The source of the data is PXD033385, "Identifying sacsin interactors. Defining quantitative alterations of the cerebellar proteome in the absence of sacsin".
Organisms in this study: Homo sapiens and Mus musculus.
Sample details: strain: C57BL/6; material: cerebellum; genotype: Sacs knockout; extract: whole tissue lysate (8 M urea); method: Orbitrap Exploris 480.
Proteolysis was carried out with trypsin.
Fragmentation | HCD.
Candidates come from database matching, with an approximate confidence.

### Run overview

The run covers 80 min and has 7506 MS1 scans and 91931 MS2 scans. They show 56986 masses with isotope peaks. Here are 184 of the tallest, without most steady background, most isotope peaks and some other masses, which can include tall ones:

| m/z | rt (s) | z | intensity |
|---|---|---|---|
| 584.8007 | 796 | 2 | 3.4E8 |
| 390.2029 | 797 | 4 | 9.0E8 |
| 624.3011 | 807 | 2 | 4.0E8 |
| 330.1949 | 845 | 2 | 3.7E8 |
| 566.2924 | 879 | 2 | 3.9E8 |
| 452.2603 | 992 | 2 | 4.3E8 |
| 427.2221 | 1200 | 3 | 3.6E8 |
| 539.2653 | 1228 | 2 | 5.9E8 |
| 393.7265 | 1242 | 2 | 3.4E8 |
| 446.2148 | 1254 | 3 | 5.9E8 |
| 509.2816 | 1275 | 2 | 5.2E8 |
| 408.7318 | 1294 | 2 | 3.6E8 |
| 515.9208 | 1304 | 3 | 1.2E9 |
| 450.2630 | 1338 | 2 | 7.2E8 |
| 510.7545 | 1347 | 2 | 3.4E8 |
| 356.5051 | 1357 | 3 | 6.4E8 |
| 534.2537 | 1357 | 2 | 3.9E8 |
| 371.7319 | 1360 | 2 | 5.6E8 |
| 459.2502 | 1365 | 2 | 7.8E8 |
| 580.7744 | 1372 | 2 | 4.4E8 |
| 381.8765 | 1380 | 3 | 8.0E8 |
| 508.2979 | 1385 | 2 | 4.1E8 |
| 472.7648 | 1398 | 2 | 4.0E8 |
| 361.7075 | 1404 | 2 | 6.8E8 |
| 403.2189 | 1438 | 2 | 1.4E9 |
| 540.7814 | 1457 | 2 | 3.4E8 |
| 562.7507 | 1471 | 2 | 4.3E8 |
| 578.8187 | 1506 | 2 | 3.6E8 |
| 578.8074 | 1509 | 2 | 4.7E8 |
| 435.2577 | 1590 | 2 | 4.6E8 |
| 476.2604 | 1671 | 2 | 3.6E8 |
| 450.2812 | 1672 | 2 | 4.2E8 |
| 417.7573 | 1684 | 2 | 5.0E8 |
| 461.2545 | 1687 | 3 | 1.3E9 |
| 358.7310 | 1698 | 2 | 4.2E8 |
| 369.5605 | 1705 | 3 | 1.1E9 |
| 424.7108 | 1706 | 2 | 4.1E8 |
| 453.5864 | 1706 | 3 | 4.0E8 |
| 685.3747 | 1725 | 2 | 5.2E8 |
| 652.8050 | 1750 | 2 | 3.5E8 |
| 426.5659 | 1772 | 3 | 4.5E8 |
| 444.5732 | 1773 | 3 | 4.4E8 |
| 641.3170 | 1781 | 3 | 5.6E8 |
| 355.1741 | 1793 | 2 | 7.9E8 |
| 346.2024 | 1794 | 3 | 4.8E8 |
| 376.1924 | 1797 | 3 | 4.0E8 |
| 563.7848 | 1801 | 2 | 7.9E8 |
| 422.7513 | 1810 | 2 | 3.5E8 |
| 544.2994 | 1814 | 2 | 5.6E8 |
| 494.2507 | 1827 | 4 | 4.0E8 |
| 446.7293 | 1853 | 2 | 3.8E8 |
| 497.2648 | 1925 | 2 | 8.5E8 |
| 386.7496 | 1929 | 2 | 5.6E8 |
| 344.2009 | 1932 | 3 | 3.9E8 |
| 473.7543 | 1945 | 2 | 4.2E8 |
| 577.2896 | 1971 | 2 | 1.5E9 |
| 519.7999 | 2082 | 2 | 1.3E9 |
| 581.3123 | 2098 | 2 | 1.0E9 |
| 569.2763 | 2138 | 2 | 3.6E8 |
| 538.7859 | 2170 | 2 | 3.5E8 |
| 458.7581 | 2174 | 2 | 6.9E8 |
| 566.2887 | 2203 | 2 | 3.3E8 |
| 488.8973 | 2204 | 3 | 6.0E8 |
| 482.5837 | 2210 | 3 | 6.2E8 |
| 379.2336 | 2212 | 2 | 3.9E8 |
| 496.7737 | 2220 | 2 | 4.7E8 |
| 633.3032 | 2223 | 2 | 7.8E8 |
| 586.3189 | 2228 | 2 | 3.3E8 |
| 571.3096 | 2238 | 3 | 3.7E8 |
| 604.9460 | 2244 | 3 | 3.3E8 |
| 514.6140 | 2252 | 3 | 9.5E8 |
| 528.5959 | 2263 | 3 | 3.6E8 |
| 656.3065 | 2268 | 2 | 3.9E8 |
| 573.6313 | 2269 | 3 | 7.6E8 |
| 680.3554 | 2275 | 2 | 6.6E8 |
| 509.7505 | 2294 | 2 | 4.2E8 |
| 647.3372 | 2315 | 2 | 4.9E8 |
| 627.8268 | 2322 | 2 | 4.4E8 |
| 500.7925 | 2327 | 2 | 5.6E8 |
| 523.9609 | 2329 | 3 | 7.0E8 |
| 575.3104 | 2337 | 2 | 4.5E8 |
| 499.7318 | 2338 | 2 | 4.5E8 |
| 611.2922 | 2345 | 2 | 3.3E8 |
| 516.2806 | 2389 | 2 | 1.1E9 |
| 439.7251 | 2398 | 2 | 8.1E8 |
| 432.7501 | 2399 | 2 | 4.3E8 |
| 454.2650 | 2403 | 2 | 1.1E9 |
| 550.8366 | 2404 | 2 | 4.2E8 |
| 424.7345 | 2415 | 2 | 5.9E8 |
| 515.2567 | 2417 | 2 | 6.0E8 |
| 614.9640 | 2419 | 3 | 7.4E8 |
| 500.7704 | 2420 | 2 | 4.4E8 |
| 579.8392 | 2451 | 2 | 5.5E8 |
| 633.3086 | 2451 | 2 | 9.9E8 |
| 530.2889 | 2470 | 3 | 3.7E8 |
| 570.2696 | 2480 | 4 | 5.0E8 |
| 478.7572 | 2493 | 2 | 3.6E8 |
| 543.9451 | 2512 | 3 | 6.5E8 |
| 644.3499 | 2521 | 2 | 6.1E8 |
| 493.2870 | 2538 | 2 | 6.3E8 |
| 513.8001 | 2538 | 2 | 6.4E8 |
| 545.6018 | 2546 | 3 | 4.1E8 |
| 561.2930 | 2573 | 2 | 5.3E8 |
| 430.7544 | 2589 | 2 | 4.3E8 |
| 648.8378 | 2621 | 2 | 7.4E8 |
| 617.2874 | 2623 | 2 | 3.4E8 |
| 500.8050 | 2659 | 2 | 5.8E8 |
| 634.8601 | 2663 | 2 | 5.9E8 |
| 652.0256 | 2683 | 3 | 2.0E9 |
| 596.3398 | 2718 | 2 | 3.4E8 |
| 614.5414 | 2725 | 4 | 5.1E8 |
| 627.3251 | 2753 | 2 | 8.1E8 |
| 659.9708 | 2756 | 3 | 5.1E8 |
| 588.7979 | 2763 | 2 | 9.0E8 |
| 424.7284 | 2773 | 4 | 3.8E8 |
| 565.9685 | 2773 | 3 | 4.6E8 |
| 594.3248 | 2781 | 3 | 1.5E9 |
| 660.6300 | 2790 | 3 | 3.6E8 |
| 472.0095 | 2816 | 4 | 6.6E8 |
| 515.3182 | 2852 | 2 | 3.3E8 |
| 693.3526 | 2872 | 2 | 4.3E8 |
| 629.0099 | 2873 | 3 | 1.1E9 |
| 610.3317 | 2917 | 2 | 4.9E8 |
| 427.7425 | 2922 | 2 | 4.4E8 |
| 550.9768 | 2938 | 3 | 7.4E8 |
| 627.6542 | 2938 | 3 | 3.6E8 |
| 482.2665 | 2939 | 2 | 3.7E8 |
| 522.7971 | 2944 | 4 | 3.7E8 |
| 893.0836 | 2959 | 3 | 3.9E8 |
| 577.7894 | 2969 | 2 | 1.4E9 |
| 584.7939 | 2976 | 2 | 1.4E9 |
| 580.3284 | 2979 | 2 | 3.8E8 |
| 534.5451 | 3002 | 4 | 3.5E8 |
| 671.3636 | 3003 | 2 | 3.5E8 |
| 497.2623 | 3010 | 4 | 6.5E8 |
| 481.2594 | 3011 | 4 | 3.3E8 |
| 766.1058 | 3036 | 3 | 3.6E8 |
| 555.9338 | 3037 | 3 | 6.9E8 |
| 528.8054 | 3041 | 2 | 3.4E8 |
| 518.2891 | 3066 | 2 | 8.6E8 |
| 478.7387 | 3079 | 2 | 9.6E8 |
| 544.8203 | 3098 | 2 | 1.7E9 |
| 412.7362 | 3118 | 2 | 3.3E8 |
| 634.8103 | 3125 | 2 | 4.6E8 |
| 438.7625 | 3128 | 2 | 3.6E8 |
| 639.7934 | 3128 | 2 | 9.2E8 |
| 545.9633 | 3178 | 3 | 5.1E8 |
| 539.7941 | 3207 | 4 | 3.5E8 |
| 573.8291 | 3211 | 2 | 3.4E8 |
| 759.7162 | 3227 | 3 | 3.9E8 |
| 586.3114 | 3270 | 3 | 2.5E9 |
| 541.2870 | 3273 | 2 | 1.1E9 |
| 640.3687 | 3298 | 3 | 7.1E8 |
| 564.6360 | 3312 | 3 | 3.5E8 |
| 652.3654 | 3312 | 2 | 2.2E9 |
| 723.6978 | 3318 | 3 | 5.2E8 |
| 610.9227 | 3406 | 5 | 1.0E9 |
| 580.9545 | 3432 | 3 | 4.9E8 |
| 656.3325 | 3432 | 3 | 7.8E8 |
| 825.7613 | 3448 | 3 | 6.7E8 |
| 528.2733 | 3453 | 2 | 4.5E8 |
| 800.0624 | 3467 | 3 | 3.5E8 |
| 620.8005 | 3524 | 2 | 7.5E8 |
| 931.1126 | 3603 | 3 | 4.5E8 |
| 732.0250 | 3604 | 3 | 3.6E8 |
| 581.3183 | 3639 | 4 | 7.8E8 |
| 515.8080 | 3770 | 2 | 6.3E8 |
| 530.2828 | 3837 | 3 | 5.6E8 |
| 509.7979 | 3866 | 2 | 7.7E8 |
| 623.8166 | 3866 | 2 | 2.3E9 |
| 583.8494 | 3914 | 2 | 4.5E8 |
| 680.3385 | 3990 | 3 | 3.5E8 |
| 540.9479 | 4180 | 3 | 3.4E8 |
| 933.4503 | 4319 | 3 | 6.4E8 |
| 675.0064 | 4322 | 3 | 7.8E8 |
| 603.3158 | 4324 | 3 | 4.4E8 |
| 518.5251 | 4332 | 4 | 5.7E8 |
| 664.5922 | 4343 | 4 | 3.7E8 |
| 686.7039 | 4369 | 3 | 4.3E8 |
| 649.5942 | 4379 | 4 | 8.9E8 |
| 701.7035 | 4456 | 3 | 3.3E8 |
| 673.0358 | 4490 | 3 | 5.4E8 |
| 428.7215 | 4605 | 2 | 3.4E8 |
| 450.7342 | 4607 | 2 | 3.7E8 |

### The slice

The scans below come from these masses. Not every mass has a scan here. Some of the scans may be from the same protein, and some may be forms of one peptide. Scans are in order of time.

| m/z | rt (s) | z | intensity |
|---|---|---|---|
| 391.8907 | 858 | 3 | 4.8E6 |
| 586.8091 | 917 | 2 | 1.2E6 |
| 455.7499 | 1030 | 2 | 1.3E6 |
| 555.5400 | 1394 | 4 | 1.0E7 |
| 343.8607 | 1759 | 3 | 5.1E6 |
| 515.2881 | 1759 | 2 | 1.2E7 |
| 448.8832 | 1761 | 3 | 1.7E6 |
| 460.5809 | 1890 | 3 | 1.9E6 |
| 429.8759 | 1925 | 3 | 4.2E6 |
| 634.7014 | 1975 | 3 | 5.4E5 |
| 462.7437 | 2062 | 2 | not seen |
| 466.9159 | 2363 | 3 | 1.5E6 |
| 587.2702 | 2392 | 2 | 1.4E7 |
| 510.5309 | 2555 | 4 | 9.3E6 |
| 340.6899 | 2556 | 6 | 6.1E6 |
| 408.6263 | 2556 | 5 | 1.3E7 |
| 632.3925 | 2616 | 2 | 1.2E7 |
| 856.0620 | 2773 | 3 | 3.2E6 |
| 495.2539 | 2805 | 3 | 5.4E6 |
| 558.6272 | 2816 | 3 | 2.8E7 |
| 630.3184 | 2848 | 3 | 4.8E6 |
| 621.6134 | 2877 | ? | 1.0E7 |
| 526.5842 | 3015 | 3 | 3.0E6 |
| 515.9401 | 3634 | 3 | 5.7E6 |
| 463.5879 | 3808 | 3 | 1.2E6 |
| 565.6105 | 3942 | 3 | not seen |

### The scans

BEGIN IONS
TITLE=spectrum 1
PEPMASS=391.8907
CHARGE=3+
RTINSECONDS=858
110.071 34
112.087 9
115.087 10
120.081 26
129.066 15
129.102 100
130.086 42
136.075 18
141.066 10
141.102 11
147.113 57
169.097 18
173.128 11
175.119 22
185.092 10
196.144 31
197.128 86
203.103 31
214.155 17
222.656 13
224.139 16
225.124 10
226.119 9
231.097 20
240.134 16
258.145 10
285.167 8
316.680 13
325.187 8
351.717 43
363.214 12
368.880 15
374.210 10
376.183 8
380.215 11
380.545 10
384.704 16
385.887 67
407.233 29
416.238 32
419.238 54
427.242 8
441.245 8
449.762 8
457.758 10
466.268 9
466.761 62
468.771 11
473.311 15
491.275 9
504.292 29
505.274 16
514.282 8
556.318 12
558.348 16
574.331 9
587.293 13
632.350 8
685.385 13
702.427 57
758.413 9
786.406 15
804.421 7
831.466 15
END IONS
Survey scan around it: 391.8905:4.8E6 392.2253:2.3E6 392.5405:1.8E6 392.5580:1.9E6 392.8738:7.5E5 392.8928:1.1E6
Candidate peptides:
#1 QLTEGTRLQK (prob. 99%)
Fragment matches: 112.087 imm R-NH3; 129.102 y1-H2O; 130.086 y1-NH3; 147.113 y1; 214.155 a2; 224.139 b2-H2O; 225.124 b2-NH3; 258.145 y2-NH3; 325.187 b3-H2O; 351.717 y6²⁺; 384.704 b7-H2O²⁺; 385.887 parent-H2O³⁺; 407.233 y7-H2O²⁺; 416.238 y7²⁺; 441.245 b8-H2O²⁺; 457.758 y8-H2O²⁺; 466.761 y8²⁺; 505.274 b9-H2O²⁺; 514.282 b9²⁺; 702.427 y6; 758.413 a7; 786.406 b7; 831.466 y7

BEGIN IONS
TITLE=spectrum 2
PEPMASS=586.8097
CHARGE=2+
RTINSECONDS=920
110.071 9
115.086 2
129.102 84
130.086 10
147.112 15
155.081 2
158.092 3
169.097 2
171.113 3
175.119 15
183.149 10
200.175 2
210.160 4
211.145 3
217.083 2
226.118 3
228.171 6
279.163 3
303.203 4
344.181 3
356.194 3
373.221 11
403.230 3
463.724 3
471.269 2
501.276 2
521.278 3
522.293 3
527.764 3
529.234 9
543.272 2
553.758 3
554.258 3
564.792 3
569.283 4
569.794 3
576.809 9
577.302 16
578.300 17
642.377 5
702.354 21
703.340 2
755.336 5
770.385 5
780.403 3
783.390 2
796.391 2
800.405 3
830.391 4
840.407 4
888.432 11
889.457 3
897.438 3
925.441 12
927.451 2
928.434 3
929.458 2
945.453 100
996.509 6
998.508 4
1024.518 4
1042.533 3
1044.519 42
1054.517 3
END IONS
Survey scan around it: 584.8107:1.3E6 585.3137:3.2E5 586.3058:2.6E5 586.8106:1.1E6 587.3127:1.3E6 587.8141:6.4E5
Candidate peptides:
#1 KVGWNSQPTR (prob. 99%)
Fragment matches: 158.092 y1-NH3; 175.119 y1; 200.175 a2; 210.160 b2-H2O; 211.145 b2-NH3; 226.118 QP internal; 228.171 b2; 356.194 y3-NH3; 373.221 y3; 471.269 b4; 501.276 y4; 578.300 parent-NH3²⁺; 702.354 y6; 800.405 b7; 888.432 y7; 927.451 y8-H2O; 928.434 y8-NH3; 945.453 y8; 998.508 b9; 1044.519 y9

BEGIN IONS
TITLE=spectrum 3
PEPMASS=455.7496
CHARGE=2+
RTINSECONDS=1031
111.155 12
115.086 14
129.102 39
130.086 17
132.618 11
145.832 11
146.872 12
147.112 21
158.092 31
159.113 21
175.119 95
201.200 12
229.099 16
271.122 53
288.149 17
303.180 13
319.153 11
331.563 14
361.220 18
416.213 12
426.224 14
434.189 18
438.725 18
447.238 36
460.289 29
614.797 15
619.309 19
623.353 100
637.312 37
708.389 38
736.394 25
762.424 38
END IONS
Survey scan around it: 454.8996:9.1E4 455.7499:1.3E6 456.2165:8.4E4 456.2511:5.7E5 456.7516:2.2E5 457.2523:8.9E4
Candidate peptides:
#1 MRYVSVR (prob. 99%)
Fragment matches: 158.092 y1-NH3; 175.119 y1; 271.122 b2-NH3; 288.149 b2; 361.220 y3; 434.189 b3-NH3; 447.238 parent-NH3²⁺; 460.289 y4; 619.309 b5-H2O; 623.353 y5; 637.312 b5; 762.424 y6-NH3

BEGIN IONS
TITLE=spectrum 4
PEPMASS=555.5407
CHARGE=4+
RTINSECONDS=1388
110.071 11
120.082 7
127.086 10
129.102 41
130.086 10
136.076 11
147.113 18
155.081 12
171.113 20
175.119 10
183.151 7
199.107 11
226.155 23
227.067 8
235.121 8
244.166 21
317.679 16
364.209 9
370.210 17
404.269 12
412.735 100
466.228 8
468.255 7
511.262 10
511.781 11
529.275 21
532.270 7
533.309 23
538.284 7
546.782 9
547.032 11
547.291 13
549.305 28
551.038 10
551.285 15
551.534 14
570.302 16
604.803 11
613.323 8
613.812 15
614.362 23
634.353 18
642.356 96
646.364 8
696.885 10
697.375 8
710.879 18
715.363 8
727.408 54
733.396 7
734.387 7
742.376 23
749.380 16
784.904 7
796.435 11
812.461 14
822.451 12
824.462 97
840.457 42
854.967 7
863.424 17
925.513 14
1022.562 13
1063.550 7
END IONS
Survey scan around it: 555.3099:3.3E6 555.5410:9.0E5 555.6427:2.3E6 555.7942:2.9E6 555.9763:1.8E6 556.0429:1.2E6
Candidate peptides:
#1 QDGPLPKPHSVSLNDTETRK (prob. 99%)
Fragment matches: 110.071 imm H; 129.102 y1-H2O; 130.086 y1-NH3; 147.113 y1; 227.067 b2-NH3; 317.679 y5²⁺; 404.269 y3; 529.275 b10²⁺; 532.270 y9²⁺; 533.309 y4; 551.038 parent-H2O⁴⁺; 551.285 parent-NH3⁴⁺; 551.534 parent-NH3⁴⁺ iso1; 570.302 y15³⁺; 613.323 b12-H2O²⁺; 613.812 b12-NH3²⁺; 634.353 y5; 646.364 PKPHSV internal; 742.376 y13²⁺; 749.380 y6; 784.904 b15-NH3²⁺; 854.967 y15²⁺; 863.424 y7; 1063.550 y9
Likely also present: SRTPSLPTPPTREPK (3+), giving 244.166 y2; 642.356 b6; 727.408 y6; 824.462 y7; 840.457 b8; 925.513 y8; 1022.562 y9

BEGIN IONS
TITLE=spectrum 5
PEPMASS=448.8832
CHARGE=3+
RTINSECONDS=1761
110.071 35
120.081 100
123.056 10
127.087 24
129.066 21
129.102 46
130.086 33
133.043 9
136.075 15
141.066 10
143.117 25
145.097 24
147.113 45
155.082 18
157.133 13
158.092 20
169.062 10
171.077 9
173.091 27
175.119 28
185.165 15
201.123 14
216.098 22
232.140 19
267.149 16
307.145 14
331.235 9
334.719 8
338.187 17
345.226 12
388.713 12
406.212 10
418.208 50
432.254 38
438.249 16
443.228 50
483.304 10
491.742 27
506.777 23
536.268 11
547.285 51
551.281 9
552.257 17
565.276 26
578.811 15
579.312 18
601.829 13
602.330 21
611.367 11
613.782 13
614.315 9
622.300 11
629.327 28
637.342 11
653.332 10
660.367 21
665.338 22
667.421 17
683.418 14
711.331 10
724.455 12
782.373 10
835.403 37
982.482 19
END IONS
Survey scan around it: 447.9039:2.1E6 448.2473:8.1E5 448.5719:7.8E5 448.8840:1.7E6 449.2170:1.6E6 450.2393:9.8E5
Candidate peptides:
#1 TNFFGTRDVC(+57.02)K (prob. 99%)
Fragment matches: 120.081 imm F; 129.102 y1-H2O; 130.086 y1-NH3; 133.043 imm C(cam); 147.113 y1; 216.098 b2; 307.145 y2; 406.212 y3; 418.208 y7²⁺; 491.742 y8²⁺; 565.276 y9²⁺; 613.782 y10-NH3²⁺; 622.300 y10²⁺; 835.403 y7; 982.482 y8

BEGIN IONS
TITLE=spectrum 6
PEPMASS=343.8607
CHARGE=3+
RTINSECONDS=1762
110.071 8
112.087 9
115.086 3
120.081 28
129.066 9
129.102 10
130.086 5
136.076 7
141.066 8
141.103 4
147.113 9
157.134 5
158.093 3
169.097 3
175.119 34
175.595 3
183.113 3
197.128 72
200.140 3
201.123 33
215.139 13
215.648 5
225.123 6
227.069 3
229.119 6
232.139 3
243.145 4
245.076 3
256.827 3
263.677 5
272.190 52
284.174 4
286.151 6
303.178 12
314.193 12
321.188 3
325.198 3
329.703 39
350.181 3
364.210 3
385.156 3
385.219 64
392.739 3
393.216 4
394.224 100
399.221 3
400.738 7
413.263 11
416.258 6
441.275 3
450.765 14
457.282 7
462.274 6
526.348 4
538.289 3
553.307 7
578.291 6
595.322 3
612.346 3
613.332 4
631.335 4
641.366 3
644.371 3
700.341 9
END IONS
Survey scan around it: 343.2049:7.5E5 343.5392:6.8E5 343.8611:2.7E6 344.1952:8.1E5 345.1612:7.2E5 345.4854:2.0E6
Candidate peptides:
#1 ELEDLVRR (prob. 99%)
Fragment matches: 112.087 imm R-NH3; 158.093 y1-NH3; 175.119 y1; 201.123 DL-CO internal; 215.139 a2; 215.648 y3²⁺; 225.123 b2-H2O; 229.119 DL internal; 245.076 ED internal; 263.677 y4-NH3²⁺; 272.190 y4²⁺; 314.193 y2-NH3; 321.188 y5-NH3²⁺; 329.703 y5²⁺; 385.219 y6-H2O²⁺; 394.224 y6²⁺; 413.263 y3-NH3; 450.765 y7²⁺; 526.348 y4-NH3; 641.366 y5-NH3

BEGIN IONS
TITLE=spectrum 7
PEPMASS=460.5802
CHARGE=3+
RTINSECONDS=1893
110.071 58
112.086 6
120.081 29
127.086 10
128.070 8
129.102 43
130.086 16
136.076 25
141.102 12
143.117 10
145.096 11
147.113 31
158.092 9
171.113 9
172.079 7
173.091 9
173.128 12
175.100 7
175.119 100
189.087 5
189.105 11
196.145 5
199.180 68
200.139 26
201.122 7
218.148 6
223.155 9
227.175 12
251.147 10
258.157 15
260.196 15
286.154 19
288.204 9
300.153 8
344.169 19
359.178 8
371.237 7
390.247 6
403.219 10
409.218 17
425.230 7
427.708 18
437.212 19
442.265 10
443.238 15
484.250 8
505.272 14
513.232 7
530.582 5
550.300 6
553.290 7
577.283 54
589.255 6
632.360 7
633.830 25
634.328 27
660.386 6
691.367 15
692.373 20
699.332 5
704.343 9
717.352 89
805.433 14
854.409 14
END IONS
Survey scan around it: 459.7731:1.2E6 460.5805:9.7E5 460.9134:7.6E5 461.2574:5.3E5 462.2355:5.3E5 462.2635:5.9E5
Candidate peptides:
#1 IIGELHPDDRSK (prob. 99%)
Fragment matches: 110.071 imm H; 112.086 imm R-NH3; 129.102 y1-H2O; 130.086 y1-NH3; 147.113 y1; 199.180 a2; 227.175 b2; 300.153 IGE internal; 359.178 y6²⁺; 390.247 y3; 427.708 y7²⁺; 437.212 GELH internal; 484.250 y8²⁺; 505.272 y4; 577.283 y10²⁺; 633.830 y11²⁺; 634.328 y11²⁺ iso1; 717.352 y6; 854.409 y7

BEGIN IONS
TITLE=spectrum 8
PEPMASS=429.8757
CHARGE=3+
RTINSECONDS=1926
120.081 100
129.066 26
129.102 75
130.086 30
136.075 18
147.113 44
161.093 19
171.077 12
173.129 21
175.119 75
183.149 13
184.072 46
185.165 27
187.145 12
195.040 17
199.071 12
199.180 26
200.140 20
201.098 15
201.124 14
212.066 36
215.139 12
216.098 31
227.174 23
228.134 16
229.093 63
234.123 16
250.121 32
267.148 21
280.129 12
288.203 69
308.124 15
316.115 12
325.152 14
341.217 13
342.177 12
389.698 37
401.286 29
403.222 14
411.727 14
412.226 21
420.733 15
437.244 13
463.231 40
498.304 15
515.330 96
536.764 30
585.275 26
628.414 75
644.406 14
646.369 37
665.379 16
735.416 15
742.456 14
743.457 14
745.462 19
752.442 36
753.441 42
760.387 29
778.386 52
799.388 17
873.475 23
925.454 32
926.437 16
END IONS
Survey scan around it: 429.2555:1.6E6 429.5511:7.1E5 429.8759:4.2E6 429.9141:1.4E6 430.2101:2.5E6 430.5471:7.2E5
Relative to scan 5, the neutral mass is about 57.02 Da lighter. Shared peaks include scan 5's b2 and y1. Moved by the same mass, divided by the ion's charge: scan 5's y2 to 250.121, y7 to 778.386, y7²⁺ to 389.698, y8 to 925.454, y8²⁺ to 463.231.
Candidate peptides:
#1 TNFFGTRDVCK (prob. 99%)
Fragment matches: 120.081 imm F; 129.102 y1-H2O; 130.086 y1-NH3; 147.113 y1; 199.071 b2-NH3; 216.098 b2; 250.121 y2; 389.698 y7²⁺; 463.231 y8²⁺; 536.764 y9²⁺; 585.275 y10-NH3²⁺; 778.386 y7; 925.454 y8

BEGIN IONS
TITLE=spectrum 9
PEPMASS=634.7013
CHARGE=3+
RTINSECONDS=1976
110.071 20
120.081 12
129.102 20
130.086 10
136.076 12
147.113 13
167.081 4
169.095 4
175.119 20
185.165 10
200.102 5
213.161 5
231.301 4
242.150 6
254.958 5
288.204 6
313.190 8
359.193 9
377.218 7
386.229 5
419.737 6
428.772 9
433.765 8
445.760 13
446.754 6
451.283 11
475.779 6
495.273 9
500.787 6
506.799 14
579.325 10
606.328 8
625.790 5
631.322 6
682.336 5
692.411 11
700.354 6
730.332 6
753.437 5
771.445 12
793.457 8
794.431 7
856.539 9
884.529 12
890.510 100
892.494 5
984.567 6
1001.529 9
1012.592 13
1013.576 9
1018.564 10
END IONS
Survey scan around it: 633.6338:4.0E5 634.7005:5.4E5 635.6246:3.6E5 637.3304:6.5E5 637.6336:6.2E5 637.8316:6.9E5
Candidate peptides:
#1 RKVTQGTLQPTLYQIR (prob. 99%)
Fragment matches: 136.076 imm Y; 175.119 y1; 242.150 LQ internal; 288.204 y2; 377.218 b7-H2O²⁺; 386.229 b7²⁺; 433.765 b8-H2O²⁺; 445.760 y7²⁺; 500.787 y8-H2O²⁺; 506.799 b9²⁺; 579.325 y4; 692.411 y5; 753.437 b7-H2O; 771.445 b7; 793.457 y6; 856.539 a8; 884.529 b8; 890.510 y7; 1001.529 y8-NH3; 1012.592 b9; 1018.564 y8

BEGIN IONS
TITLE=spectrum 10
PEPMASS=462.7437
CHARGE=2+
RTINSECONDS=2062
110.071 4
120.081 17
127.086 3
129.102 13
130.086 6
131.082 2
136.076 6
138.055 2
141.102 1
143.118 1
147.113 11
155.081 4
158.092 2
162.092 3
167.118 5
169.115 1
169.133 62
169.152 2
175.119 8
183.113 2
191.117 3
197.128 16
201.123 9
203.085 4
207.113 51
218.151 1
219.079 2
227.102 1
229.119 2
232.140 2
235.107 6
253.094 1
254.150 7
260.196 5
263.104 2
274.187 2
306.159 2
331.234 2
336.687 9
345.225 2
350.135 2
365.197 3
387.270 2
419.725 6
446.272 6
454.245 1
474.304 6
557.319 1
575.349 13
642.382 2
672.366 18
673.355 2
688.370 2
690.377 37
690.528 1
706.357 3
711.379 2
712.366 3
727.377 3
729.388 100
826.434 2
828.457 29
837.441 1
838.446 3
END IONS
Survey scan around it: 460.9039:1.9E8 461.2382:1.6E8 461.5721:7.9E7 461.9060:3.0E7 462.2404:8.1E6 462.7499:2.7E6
Candidate peptides:
#1 SFDTSLVR (prob. 99%)
Fragment matches: 120.081 imm F; 158.092 y1-NH3; 175.119 y1; 207.113 a2; 235.107 b2; 274.187 y2; 336.687 y6-H2O²⁺; 350.135 b3; 387.270 y3; 474.304 y4; 575.349 y5; 672.366 y6-H2O; 673.355 y6-NH3; 690.377 y6; 837.441 y7

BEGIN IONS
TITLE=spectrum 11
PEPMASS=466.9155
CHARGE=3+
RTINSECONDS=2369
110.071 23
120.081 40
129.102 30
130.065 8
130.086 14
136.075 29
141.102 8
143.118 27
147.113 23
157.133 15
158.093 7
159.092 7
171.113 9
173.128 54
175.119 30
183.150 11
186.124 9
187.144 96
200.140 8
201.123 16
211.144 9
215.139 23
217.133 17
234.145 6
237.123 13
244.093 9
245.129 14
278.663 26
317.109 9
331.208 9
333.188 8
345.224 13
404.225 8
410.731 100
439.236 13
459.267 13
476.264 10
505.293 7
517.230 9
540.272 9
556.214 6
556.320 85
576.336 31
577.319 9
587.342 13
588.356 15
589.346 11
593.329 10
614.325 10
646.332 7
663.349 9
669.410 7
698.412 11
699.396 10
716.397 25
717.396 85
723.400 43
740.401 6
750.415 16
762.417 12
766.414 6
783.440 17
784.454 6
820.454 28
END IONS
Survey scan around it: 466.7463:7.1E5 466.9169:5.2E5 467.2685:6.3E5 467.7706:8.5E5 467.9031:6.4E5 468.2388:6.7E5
Candidate peptides:
#1 SLSDNVNLPQGVR (prob. 99%)
Fragment matches: 158.093 y1-NH3; 173.128 a2; 175.119 y1; 201.123 b2; 278.663 y5²⁺; 317.109 SDN internal; 331.208 y3; 459.267 y4; 517.230 b5; 556.320 y5; 669.410 y6; 766.414 y7-NH3; 783.440 y7

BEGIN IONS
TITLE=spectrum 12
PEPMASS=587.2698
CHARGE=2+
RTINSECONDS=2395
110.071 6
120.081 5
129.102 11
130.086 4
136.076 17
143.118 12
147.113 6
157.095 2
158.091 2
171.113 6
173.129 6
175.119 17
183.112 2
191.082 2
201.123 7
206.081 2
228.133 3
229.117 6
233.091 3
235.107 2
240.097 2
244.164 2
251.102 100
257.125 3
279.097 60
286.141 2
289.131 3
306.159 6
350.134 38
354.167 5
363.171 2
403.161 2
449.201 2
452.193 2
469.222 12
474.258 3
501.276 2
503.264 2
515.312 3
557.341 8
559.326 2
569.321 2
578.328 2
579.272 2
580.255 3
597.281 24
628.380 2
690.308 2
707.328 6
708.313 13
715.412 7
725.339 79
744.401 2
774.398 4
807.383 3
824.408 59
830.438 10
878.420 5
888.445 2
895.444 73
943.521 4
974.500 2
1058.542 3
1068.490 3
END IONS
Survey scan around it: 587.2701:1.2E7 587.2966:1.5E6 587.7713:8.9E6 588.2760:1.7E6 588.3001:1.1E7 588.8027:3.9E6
Candidate peptides:
#1 DYAVQQYMR (prob. 99%)
Fragment matches: 136.076 imm Y; 143.118 AV-CO internal; 158.091 y1-NH3; 171.113 AV internal; 175.119 y1; 228.133 VQ internal; 235.107 YA internal; 251.102 a2; 257.125 QQ internal; 279.097 b2; 289.131 y2-NH3; 306.159 y2; 350.134 b3; 363.171 y5²⁺; 449.201 b4; 452.193 y3-NH3; 469.222 y3; 579.272 y4-H2O; 580.255 y4-NH3; 597.281 y4; 708.313 y5-NH3; 725.339 y5; 807.383 y6-NH3; 824.408 y6; 878.420 y7-NH3; 895.444 y7
Likely also present: LDIDSAPITAR (2+), giving 229.117 b2; 557.341 y5; 628.380 y6; 715.412 y7; 830.438 y8; 943.521 y9; 1058.542 y10

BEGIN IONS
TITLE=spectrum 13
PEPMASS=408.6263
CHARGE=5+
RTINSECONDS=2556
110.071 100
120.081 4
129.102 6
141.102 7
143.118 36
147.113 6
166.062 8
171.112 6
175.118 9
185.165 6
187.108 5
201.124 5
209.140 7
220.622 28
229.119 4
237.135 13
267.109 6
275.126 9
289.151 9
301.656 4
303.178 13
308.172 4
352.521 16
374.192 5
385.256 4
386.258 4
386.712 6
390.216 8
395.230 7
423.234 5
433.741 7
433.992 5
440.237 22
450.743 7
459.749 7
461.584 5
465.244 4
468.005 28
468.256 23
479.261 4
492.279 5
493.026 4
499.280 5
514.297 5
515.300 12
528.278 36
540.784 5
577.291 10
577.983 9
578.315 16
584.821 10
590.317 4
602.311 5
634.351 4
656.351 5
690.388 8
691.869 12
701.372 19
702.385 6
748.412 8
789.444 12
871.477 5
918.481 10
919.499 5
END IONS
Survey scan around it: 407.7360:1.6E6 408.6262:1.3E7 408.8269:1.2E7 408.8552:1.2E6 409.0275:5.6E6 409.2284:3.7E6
Candidate peptides:
#1 AVHHVLDVIHEVLHHQR (prob. 99%)
Fragment matches: 110.071 imm H; 143.118 a2; 171.112 b2; 175.118 y1; 201.124 LD-CO internal; 209.140 VH-CO internal; 220.622 y3²⁺; 229.119 LD internal; 237.135 VH internal; 267.109 HE internal; 275.126 HH internal; 289.151 y4²⁺; 303.178 y2; 308.172 b3; 352.521 y8³⁺; 374.192 VHH internal; 386.712 b7²⁺; 390.216 y9³⁺; 395.230 y6²⁺; 423.234 y10³⁺; 440.237 y3; 450.743 y7-H2O²⁺; 459.749 y7²⁺; 461.584 y11³⁺; 465.244 HVLD internal; 479.261 VIHE internal; 499.280 y12³⁺; 528.278 y8²⁺; 577.291 y4; 577.983 y14³⁺; 578.315 y14³⁺ iso1; 584.821 y9²⁺; 634.351 y10²⁺; 690.388 y5; 691.869 y11²⁺; 748.412 y12²⁺; 789.444 y6; 871.477 b8; 918.481 y7

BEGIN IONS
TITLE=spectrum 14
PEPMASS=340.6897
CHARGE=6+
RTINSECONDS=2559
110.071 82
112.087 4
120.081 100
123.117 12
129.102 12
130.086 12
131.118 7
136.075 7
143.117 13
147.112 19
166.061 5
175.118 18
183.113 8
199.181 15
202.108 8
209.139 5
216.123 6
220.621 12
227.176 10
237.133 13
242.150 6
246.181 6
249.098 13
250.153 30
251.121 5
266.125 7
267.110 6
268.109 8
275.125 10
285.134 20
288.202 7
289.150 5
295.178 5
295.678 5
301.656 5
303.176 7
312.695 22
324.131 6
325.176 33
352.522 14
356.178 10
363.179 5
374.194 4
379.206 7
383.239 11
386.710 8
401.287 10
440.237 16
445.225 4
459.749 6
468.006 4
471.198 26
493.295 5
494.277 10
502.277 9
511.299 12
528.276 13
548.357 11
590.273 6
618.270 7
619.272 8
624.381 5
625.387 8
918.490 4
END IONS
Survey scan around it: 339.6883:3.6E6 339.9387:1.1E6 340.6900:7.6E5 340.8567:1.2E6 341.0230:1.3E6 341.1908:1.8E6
Same neutral mass as scan 13, in a different charge state and at about the same time. The peaks in common include that scan's y2, y3, y3²⁺, y4²⁺, y7, y7²⁺, y8²⁺ and y8³⁺.
Candidate peptides:
#1 AVHHVLDVIHEVLHHQR (prob. 99%)
Fragment matches: 110.071 imm H; 112.087 imm R-NH3; 143.117 a2; 175.118 y1; 220.621 y3²⁺; 289.150 y4²⁺; 303.176 y2; 352.522 y8³⁺; 374.194 VHH internal; 386.710 b7²⁺; 440.237 y3; 445.225 b4; 459.749 y7²⁺; 528.276 y8²⁺; 918.490 y7
Likely also present: FHADFLLQHVK (4+), giving 147.112 y1; 246.181 y2; 285.134 b2; 383.239 y3; 471.198 b4; 511.299 y4; 618.270 b5; 624.381 y5

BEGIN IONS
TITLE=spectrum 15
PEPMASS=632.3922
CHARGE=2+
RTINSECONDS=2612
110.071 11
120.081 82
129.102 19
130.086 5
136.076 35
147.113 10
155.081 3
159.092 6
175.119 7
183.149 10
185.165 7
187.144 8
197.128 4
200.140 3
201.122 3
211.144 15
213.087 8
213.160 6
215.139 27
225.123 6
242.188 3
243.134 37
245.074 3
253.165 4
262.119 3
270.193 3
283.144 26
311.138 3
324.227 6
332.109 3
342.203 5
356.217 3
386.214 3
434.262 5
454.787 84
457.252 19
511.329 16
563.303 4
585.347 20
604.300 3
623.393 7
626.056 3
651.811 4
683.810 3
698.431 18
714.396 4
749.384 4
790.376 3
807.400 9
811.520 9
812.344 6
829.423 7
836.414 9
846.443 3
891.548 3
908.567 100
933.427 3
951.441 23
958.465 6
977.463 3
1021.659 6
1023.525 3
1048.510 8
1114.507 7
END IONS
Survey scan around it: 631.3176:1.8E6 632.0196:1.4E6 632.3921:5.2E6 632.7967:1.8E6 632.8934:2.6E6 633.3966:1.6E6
Candidate peptides:
#1 ELLPLIKPQGR (prob. 99%)
Fragment matches: 175.119 y1; 183.149 LP-CO internal; 211.144 LP internal; 215.139 a2; 225.123 b2-H2O; 242.188 IK internal; 243.134 b2; 324.227 LLP internal; 356.217 b3; 454.787 y8²⁺; 457.252 y4; 511.329 y9²⁺; 585.347 y5; 623.393 parent-H2O²⁺; 698.431 y6; 811.520 y7; 891.548 y8-NH3; 908.567 y8; 1021.659 y9

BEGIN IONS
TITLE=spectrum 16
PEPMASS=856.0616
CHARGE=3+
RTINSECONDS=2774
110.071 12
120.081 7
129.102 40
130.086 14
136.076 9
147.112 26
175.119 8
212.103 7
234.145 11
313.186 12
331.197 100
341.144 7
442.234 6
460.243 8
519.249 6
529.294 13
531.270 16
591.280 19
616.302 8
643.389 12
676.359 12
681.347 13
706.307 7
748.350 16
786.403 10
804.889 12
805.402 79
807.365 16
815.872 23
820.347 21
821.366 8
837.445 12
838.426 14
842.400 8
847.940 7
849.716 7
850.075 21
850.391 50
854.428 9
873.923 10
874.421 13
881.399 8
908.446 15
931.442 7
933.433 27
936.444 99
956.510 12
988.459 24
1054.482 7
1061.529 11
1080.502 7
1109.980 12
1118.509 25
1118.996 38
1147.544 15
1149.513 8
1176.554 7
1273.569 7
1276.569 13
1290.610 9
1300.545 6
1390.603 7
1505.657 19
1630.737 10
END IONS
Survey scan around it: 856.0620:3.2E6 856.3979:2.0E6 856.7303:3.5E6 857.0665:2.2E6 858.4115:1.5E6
Candidate peptides:
#1 LRC(+57.02)VFEMPNENDKLNDMEPSK (prob. 99%)
Fragment matches: 120.081 imm F; 129.102 y1-H2O; 130.086 y1-NH3; 147.112 y1; 212.103 PN internal; 234.145 y2; 313.186 y3-H2O; 331.197 y3; 341.144 PNE internal; 442.234 y4-H2O; 460.243 y4; 529.294 b4; 531.270 y9²⁺; 591.280 y5; 676.359 b5; 706.307 y6; 805.402 b6; 807.365 y14-NH3²⁺; 815.872 y14²⁺; 820.347 y7; 850.391 parent-NH3³⁺; 873.923 b14²⁺; 874.421 b14²⁺ iso1; 881.399 y15²⁺; 908.446 a7; 933.433 y8; 936.444 b7; 988.459 b16²⁺; 1061.529 y9; 1109.980 b18-NH3²⁺; 1118.509 b18²⁺; 1147.544 b9; 1176.554 y10; 1273.569 y11-NH3; 1276.569 b10; 1290.610 y11; 1390.603 b11; 1505.657 b12; 1630.737 y14

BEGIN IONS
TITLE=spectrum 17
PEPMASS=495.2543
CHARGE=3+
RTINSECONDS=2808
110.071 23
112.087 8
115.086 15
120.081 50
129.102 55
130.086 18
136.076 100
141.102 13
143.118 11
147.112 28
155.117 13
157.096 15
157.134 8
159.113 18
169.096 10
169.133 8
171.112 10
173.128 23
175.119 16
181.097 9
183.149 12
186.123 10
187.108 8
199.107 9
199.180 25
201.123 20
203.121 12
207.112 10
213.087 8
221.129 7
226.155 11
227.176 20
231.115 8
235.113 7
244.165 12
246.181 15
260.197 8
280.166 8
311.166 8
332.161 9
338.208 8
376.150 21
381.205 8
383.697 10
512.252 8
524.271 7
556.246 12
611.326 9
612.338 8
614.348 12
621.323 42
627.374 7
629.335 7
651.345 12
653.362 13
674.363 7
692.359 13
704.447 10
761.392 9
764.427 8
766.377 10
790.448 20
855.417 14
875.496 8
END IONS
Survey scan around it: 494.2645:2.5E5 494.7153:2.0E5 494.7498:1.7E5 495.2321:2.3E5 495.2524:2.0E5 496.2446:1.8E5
Candidate peptides:
#1 VMTPTVYAPYDVK (prob. 99%)
Fragment matches: 129.102 y1-H2O; 130.086 y1-NH3; 136.076 imm Y; 147.112 y1; 203.121 a2; 231.115 b2; 246.181 y2; 311.166 y5²⁺; 332.161 b3; 376.150 PYD internal; 512.252 b5-H2O; 524.271 y4; 611.326 b6-H2O; 621.323 y5; 629.335 b6; 692.359 y6; 855.417 y7

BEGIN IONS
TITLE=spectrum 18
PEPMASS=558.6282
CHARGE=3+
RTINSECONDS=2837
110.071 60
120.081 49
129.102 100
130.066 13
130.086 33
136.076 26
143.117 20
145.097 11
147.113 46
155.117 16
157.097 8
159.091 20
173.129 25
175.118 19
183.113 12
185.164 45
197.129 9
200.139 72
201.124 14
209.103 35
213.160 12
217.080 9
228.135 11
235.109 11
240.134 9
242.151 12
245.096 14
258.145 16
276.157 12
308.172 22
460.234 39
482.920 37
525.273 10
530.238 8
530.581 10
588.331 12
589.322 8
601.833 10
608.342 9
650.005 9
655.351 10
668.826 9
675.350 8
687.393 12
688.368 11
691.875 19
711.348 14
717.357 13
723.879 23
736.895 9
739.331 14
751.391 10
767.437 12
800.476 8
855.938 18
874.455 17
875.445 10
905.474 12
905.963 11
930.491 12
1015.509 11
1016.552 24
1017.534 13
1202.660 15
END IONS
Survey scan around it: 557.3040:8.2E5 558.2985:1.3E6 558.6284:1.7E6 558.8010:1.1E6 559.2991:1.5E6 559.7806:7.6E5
Candidate peptides:
#1 NLPM(+15.99)SVTDIVKPGMR (prob. 99%)
Fragment matches: 175.118 y1; 200.139 a2; 228.135 b2; 460.234 y4; 482.920 y13³⁺; 588.331 y5; 601.833 y11²⁺; 675.350 y12²⁺; 687.393 y6; 691.875 y13-CH4SO²⁺; 723.879 y13²⁺; 800.476 y7; 1016.552 y9; 1202.660 y11

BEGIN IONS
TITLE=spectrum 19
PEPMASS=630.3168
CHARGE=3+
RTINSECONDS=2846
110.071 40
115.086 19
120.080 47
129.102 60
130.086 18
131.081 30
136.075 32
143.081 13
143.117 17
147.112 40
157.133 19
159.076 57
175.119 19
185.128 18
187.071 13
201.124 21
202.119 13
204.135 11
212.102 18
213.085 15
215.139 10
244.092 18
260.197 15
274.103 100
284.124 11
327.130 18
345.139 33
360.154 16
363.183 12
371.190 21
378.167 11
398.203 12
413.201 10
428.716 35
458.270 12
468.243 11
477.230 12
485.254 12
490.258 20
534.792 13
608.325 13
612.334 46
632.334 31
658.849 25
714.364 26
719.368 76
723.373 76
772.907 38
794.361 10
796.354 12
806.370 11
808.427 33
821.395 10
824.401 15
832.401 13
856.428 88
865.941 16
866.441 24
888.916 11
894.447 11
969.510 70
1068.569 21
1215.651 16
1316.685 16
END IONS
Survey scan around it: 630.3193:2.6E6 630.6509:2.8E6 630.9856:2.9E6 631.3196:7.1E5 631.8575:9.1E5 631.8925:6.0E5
Candidate peptides:
#1 TGDAVETFVLHSSSPSVR (prob. 99%)
Fragment matches: 110.071 imm H; 120.080 imm F; 131.081 a2; 159.076 b2; 175.119 y1; 187.071 DA internal; 244.092 GDA internal; 274.103 b3; 327.130 b4-H2O; 345.139 b4; 360.154 ETF-H2O internal; 371.190 SPSV internal; 378.167 ETF internal; 428.716 y8²⁺; 458.270 y4; 477.230 VETF internal; 485.254 y9²⁺; 534.792 y10²⁺; 608.325 y11²⁺; 632.334 y6; 658.849 y12²⁺; 714.364 y13-H2O²⁺; 719.368 y7; 723.373 y13²⁺; 772.907 y14²⁺; 808.427 y15²⁺; 856.428 y8; 865.941 y16²⁺; 866.441 y16²⁺ iso1; 894.447 y17²⁺; 969.510 y9; 1068.569 y10; 1215.651 y11; 1316.685 y12

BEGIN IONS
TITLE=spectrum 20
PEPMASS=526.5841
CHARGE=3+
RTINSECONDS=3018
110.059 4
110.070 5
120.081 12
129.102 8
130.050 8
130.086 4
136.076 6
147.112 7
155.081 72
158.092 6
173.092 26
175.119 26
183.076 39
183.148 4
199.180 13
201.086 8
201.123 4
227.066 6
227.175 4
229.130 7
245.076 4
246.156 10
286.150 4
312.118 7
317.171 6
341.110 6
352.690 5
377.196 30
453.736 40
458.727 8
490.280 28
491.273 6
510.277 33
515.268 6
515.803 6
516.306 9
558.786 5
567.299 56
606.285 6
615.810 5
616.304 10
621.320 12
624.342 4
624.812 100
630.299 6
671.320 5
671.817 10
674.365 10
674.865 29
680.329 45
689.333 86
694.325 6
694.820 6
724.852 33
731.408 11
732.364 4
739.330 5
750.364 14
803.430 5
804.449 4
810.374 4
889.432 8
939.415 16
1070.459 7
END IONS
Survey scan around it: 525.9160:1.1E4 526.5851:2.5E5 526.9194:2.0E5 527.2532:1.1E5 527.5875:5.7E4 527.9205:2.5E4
Candidate peptides:
#1 EAEDNIREMLMAR (prob. 99%)
Fragment matches: 158.092 y1-NH3; 173.092 a2; 175.119 y1; 183.076 b2-H2O; 201.086 b2; 227.066 ED-H2O internal; 229.130 y2-NH3; 245.076 ED internal; 246.156 y2; 286.150 RE internal; 312.118 b3-H2O; 377.196 y3; 453.736 y7²⁺; 490.280 y4; 510.277 y8²⁺; 558.786 y9-NH3²⁺; 567.299 y9²⁺; 615.810 y10-H2O²⁺; 616.304 y10-NH3²⁺; 621.320 y5; 624.812 y10²⁺; 680.329 y11-H2O²⁺; 689.333 y11²⁺; 724.852 y12²⁺; 750.364 y6; 810.374 b7-H2O; 889.432 y7-NH3; 939.415 b8-H2O; 1070.459 b9-H2O

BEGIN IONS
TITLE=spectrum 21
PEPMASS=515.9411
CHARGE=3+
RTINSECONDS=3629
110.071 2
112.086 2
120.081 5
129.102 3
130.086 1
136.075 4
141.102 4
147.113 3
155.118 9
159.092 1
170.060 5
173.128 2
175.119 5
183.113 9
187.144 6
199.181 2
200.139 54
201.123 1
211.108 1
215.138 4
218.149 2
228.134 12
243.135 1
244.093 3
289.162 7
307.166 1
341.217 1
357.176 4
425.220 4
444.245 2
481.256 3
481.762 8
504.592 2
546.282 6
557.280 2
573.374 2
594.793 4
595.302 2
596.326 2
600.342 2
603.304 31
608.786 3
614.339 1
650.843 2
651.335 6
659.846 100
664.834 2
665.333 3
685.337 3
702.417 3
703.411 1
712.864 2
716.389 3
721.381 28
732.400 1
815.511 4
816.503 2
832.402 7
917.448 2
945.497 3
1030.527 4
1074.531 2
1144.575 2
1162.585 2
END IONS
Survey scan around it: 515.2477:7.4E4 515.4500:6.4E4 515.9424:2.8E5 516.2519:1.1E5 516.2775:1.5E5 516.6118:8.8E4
Candidate peptides:
#1 NILNELFQRENR (prob. 99%)
Fragment matches: 112.086 imm R-NH3; 120.081 imm F; 175.119 y1; 200.139 a2; 211.108 b2-NH3; 215.138 EL-CO internal; 228.134 b2; 243.135 EL internal; 244.093 NE internal; 289.162 y2; 341.217 b3; 357.176 LNE internal; 425.220 y6²⁺; 481.762 y7²⁺; 546.282 y8²⁺; 557.280 y4-NH3; 594.793 y9-NH3²⁺; 603.304 y9²⁺; 650.843 y10-H2O²⁺; 651.335 y10-NH3²⁺; 659.846 y10²⁺; 685.337 y5-NH3; 716.389 y11²⁺; 832.402 y6-NH3; 945.497 y7-NH3; 1074.531 y8-NH3

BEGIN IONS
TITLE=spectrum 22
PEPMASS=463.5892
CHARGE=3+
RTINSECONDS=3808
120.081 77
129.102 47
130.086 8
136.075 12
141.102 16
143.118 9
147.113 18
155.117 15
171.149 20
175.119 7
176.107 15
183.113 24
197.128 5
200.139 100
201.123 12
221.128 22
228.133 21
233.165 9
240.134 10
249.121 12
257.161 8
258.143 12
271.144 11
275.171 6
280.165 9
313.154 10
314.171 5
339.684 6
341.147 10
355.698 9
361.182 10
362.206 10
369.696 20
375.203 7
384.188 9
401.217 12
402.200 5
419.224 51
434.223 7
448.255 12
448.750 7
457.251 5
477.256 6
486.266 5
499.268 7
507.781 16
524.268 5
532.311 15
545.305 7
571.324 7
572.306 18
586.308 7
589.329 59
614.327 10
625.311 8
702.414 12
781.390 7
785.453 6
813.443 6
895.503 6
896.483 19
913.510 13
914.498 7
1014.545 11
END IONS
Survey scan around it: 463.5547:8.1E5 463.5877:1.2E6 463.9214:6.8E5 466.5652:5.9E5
Candidate peptides:
#1 NLFTQT(-18.01)LGLGSQK (prob. 85%)
Fragment matches: 120.081 imm F; 129.102 y1-H2O; 130.086 y1-NH3; 147.113 y1; 197.128 T(-18.01)L internal; 200.139 a2; 221.128 FT-CO internal; 228.133 b2; 249.121 FT internal; 257.161 y2-H2O; 258.143 y2-NH3; 275.171 y2; 362.206 y3; 375.203 b3; 401.217 y4-H2O; 402.200 y4-NH3; 419.224 y4; 448.255 y9-H2O²⁺; 448.750 y9-NH3²⁺; 499.268 y10-NH3²⁺; 507.781 y10²⁺; 532.311 y5; 571.324 y6-H2O; 572.306 y6-NH3; 589.329 y6; 702.414 y7; 785.453 y8; 895.503 y9-H2O; 896.483 y9-NH3; 913.510 y9

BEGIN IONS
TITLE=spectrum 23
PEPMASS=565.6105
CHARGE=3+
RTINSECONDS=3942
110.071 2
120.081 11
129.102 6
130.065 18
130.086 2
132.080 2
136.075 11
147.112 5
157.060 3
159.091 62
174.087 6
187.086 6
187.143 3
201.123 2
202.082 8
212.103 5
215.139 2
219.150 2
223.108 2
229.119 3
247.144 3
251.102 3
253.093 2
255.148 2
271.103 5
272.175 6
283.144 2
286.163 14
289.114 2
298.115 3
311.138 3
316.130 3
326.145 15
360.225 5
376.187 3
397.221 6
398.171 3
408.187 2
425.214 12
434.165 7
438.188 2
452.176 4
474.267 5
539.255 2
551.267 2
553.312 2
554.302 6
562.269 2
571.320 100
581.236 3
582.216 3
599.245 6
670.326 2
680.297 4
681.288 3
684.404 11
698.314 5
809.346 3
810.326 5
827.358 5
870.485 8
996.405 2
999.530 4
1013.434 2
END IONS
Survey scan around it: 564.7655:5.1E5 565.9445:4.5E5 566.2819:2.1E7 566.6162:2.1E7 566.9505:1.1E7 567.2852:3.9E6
Candidate peptides:
#1 NSSC(+57.02)FVEWIPNNVK at M+1 (prob. 90%)
Fragment matches: 120.081 imm F; 129.102 y1-H2O; 130.086 y1-NH3; 147.112 y1; 159.091 imm W; 174.087 a2; 201.123 VE-CO internal; 202.082 b2; 212.103 PN internal; 219.150 FV-CO internal; 229.119 VE internal; 247.144 FV internal; 271.103 b3-H2O; 286.163 y5²⁺; 289.114 b3; 316.130 EW internal; 326.145 PNN internal; 360.225 y3; 376.187 FVE internal; 397.221 WIP internal; 425.214 PNNV internal; 474.267 y4; 562.269 FVEW internal; 571.320 y5; 684.404 y6; 870.485 y7; 999.530 y8

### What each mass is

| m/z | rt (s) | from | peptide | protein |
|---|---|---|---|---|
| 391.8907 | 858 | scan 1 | QLTEGTRLQK | Bin1 |
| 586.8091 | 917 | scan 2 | KVGWNSQPTR | Acad8 |
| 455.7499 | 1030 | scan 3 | MRYVSVR | Sub1 |
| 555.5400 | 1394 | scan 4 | QDGPLPKPHSVSLNDTETRK | Vapa |
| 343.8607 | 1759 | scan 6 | ELEDLVRR | Sirt2 |
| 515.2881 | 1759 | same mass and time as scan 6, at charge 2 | ELEDLVRR | Sirt2 |
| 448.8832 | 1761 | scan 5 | TNFFGTRDVC(+57.02)K | Cbr1 |
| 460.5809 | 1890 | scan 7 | IIGELHPDDRSK | Cyb5a |
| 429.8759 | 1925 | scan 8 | TNFFGTRDVCK | Cbr1 |
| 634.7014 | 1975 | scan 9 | RKVTQGTLQPTLYQIR | Flii |
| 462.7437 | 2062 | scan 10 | SFDTSLVR | Atp6ap2 |
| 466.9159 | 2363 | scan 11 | SLSDNVNLPQGVR | Dclk2 |
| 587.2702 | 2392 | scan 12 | DYAVQQYMR | Acad8 |
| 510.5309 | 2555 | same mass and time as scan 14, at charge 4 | AVHHVLDVIHEVLHHQR | Trio |
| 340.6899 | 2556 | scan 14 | AVHHVLDVIHEVLHHQR | Trio |
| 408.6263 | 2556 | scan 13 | AVHHVLDVIHEVLHHQR | Trio |
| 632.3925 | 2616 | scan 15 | ELLPLIKPQGR | Cbr1 |
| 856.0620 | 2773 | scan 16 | LRC(+57.02)VFEMPNENDKLNDMEPSK | Vapa |
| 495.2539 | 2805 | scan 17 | VMTPTVYAPYDVK | Chl1 |
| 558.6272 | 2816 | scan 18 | NLPM(+15.99)SVTDIVKPGMR | Dnajb4 |
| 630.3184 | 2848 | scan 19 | TGDAVETFVLHSSSPSVR | Trio |
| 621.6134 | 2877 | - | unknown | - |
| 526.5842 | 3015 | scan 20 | EAEDNIREMLMAR | Pfdn1 |
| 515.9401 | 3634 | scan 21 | NILNELFQRENR | Trio |
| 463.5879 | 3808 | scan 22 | NLFTQT(-18.01)LGLGSQK | Sirt2 |
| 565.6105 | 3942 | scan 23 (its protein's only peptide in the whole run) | NSSC(+57.02)FVEWIPNNVK at M+1 | TUBB1 (rests on one peptide) |

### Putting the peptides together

- Scans 2 and 12: 2 peptides of Isobutyryl-CoA dehydrogenase, mitochondrial (Acad8, Q9D7B6). These scans cover residues 233-242 and 379-387 of its 413 residues.
- Scans 4 and 16: 2 peptides of Vesicle-associated membrane protein-associated protein A (Vapa, Q9WV55). These scans cover residues 126-146 and 155-174 of its 249 residues.
- Scans 5, 8 and 15: 2 peptides of Carbonyl reductase [NADPH] 1 (Cbr1, P48758). These scans cover residues 113-134 of its 277 residues.
- Scans 6 and 22: 2 peptides of NAD-dependent protein deacetylase sirtuin-2 (Sirt2, Q8VDQ8). These scans cover residues 43-55 and 340-347 of its 389 residues.
- Scans 13, 14, 19 and 21: 3 peptides of Triple functional domain protein (Trio, Q0KL02). These scans cover residues 533-549, 1111-1122 and 2242-2259 of its 3102 residues.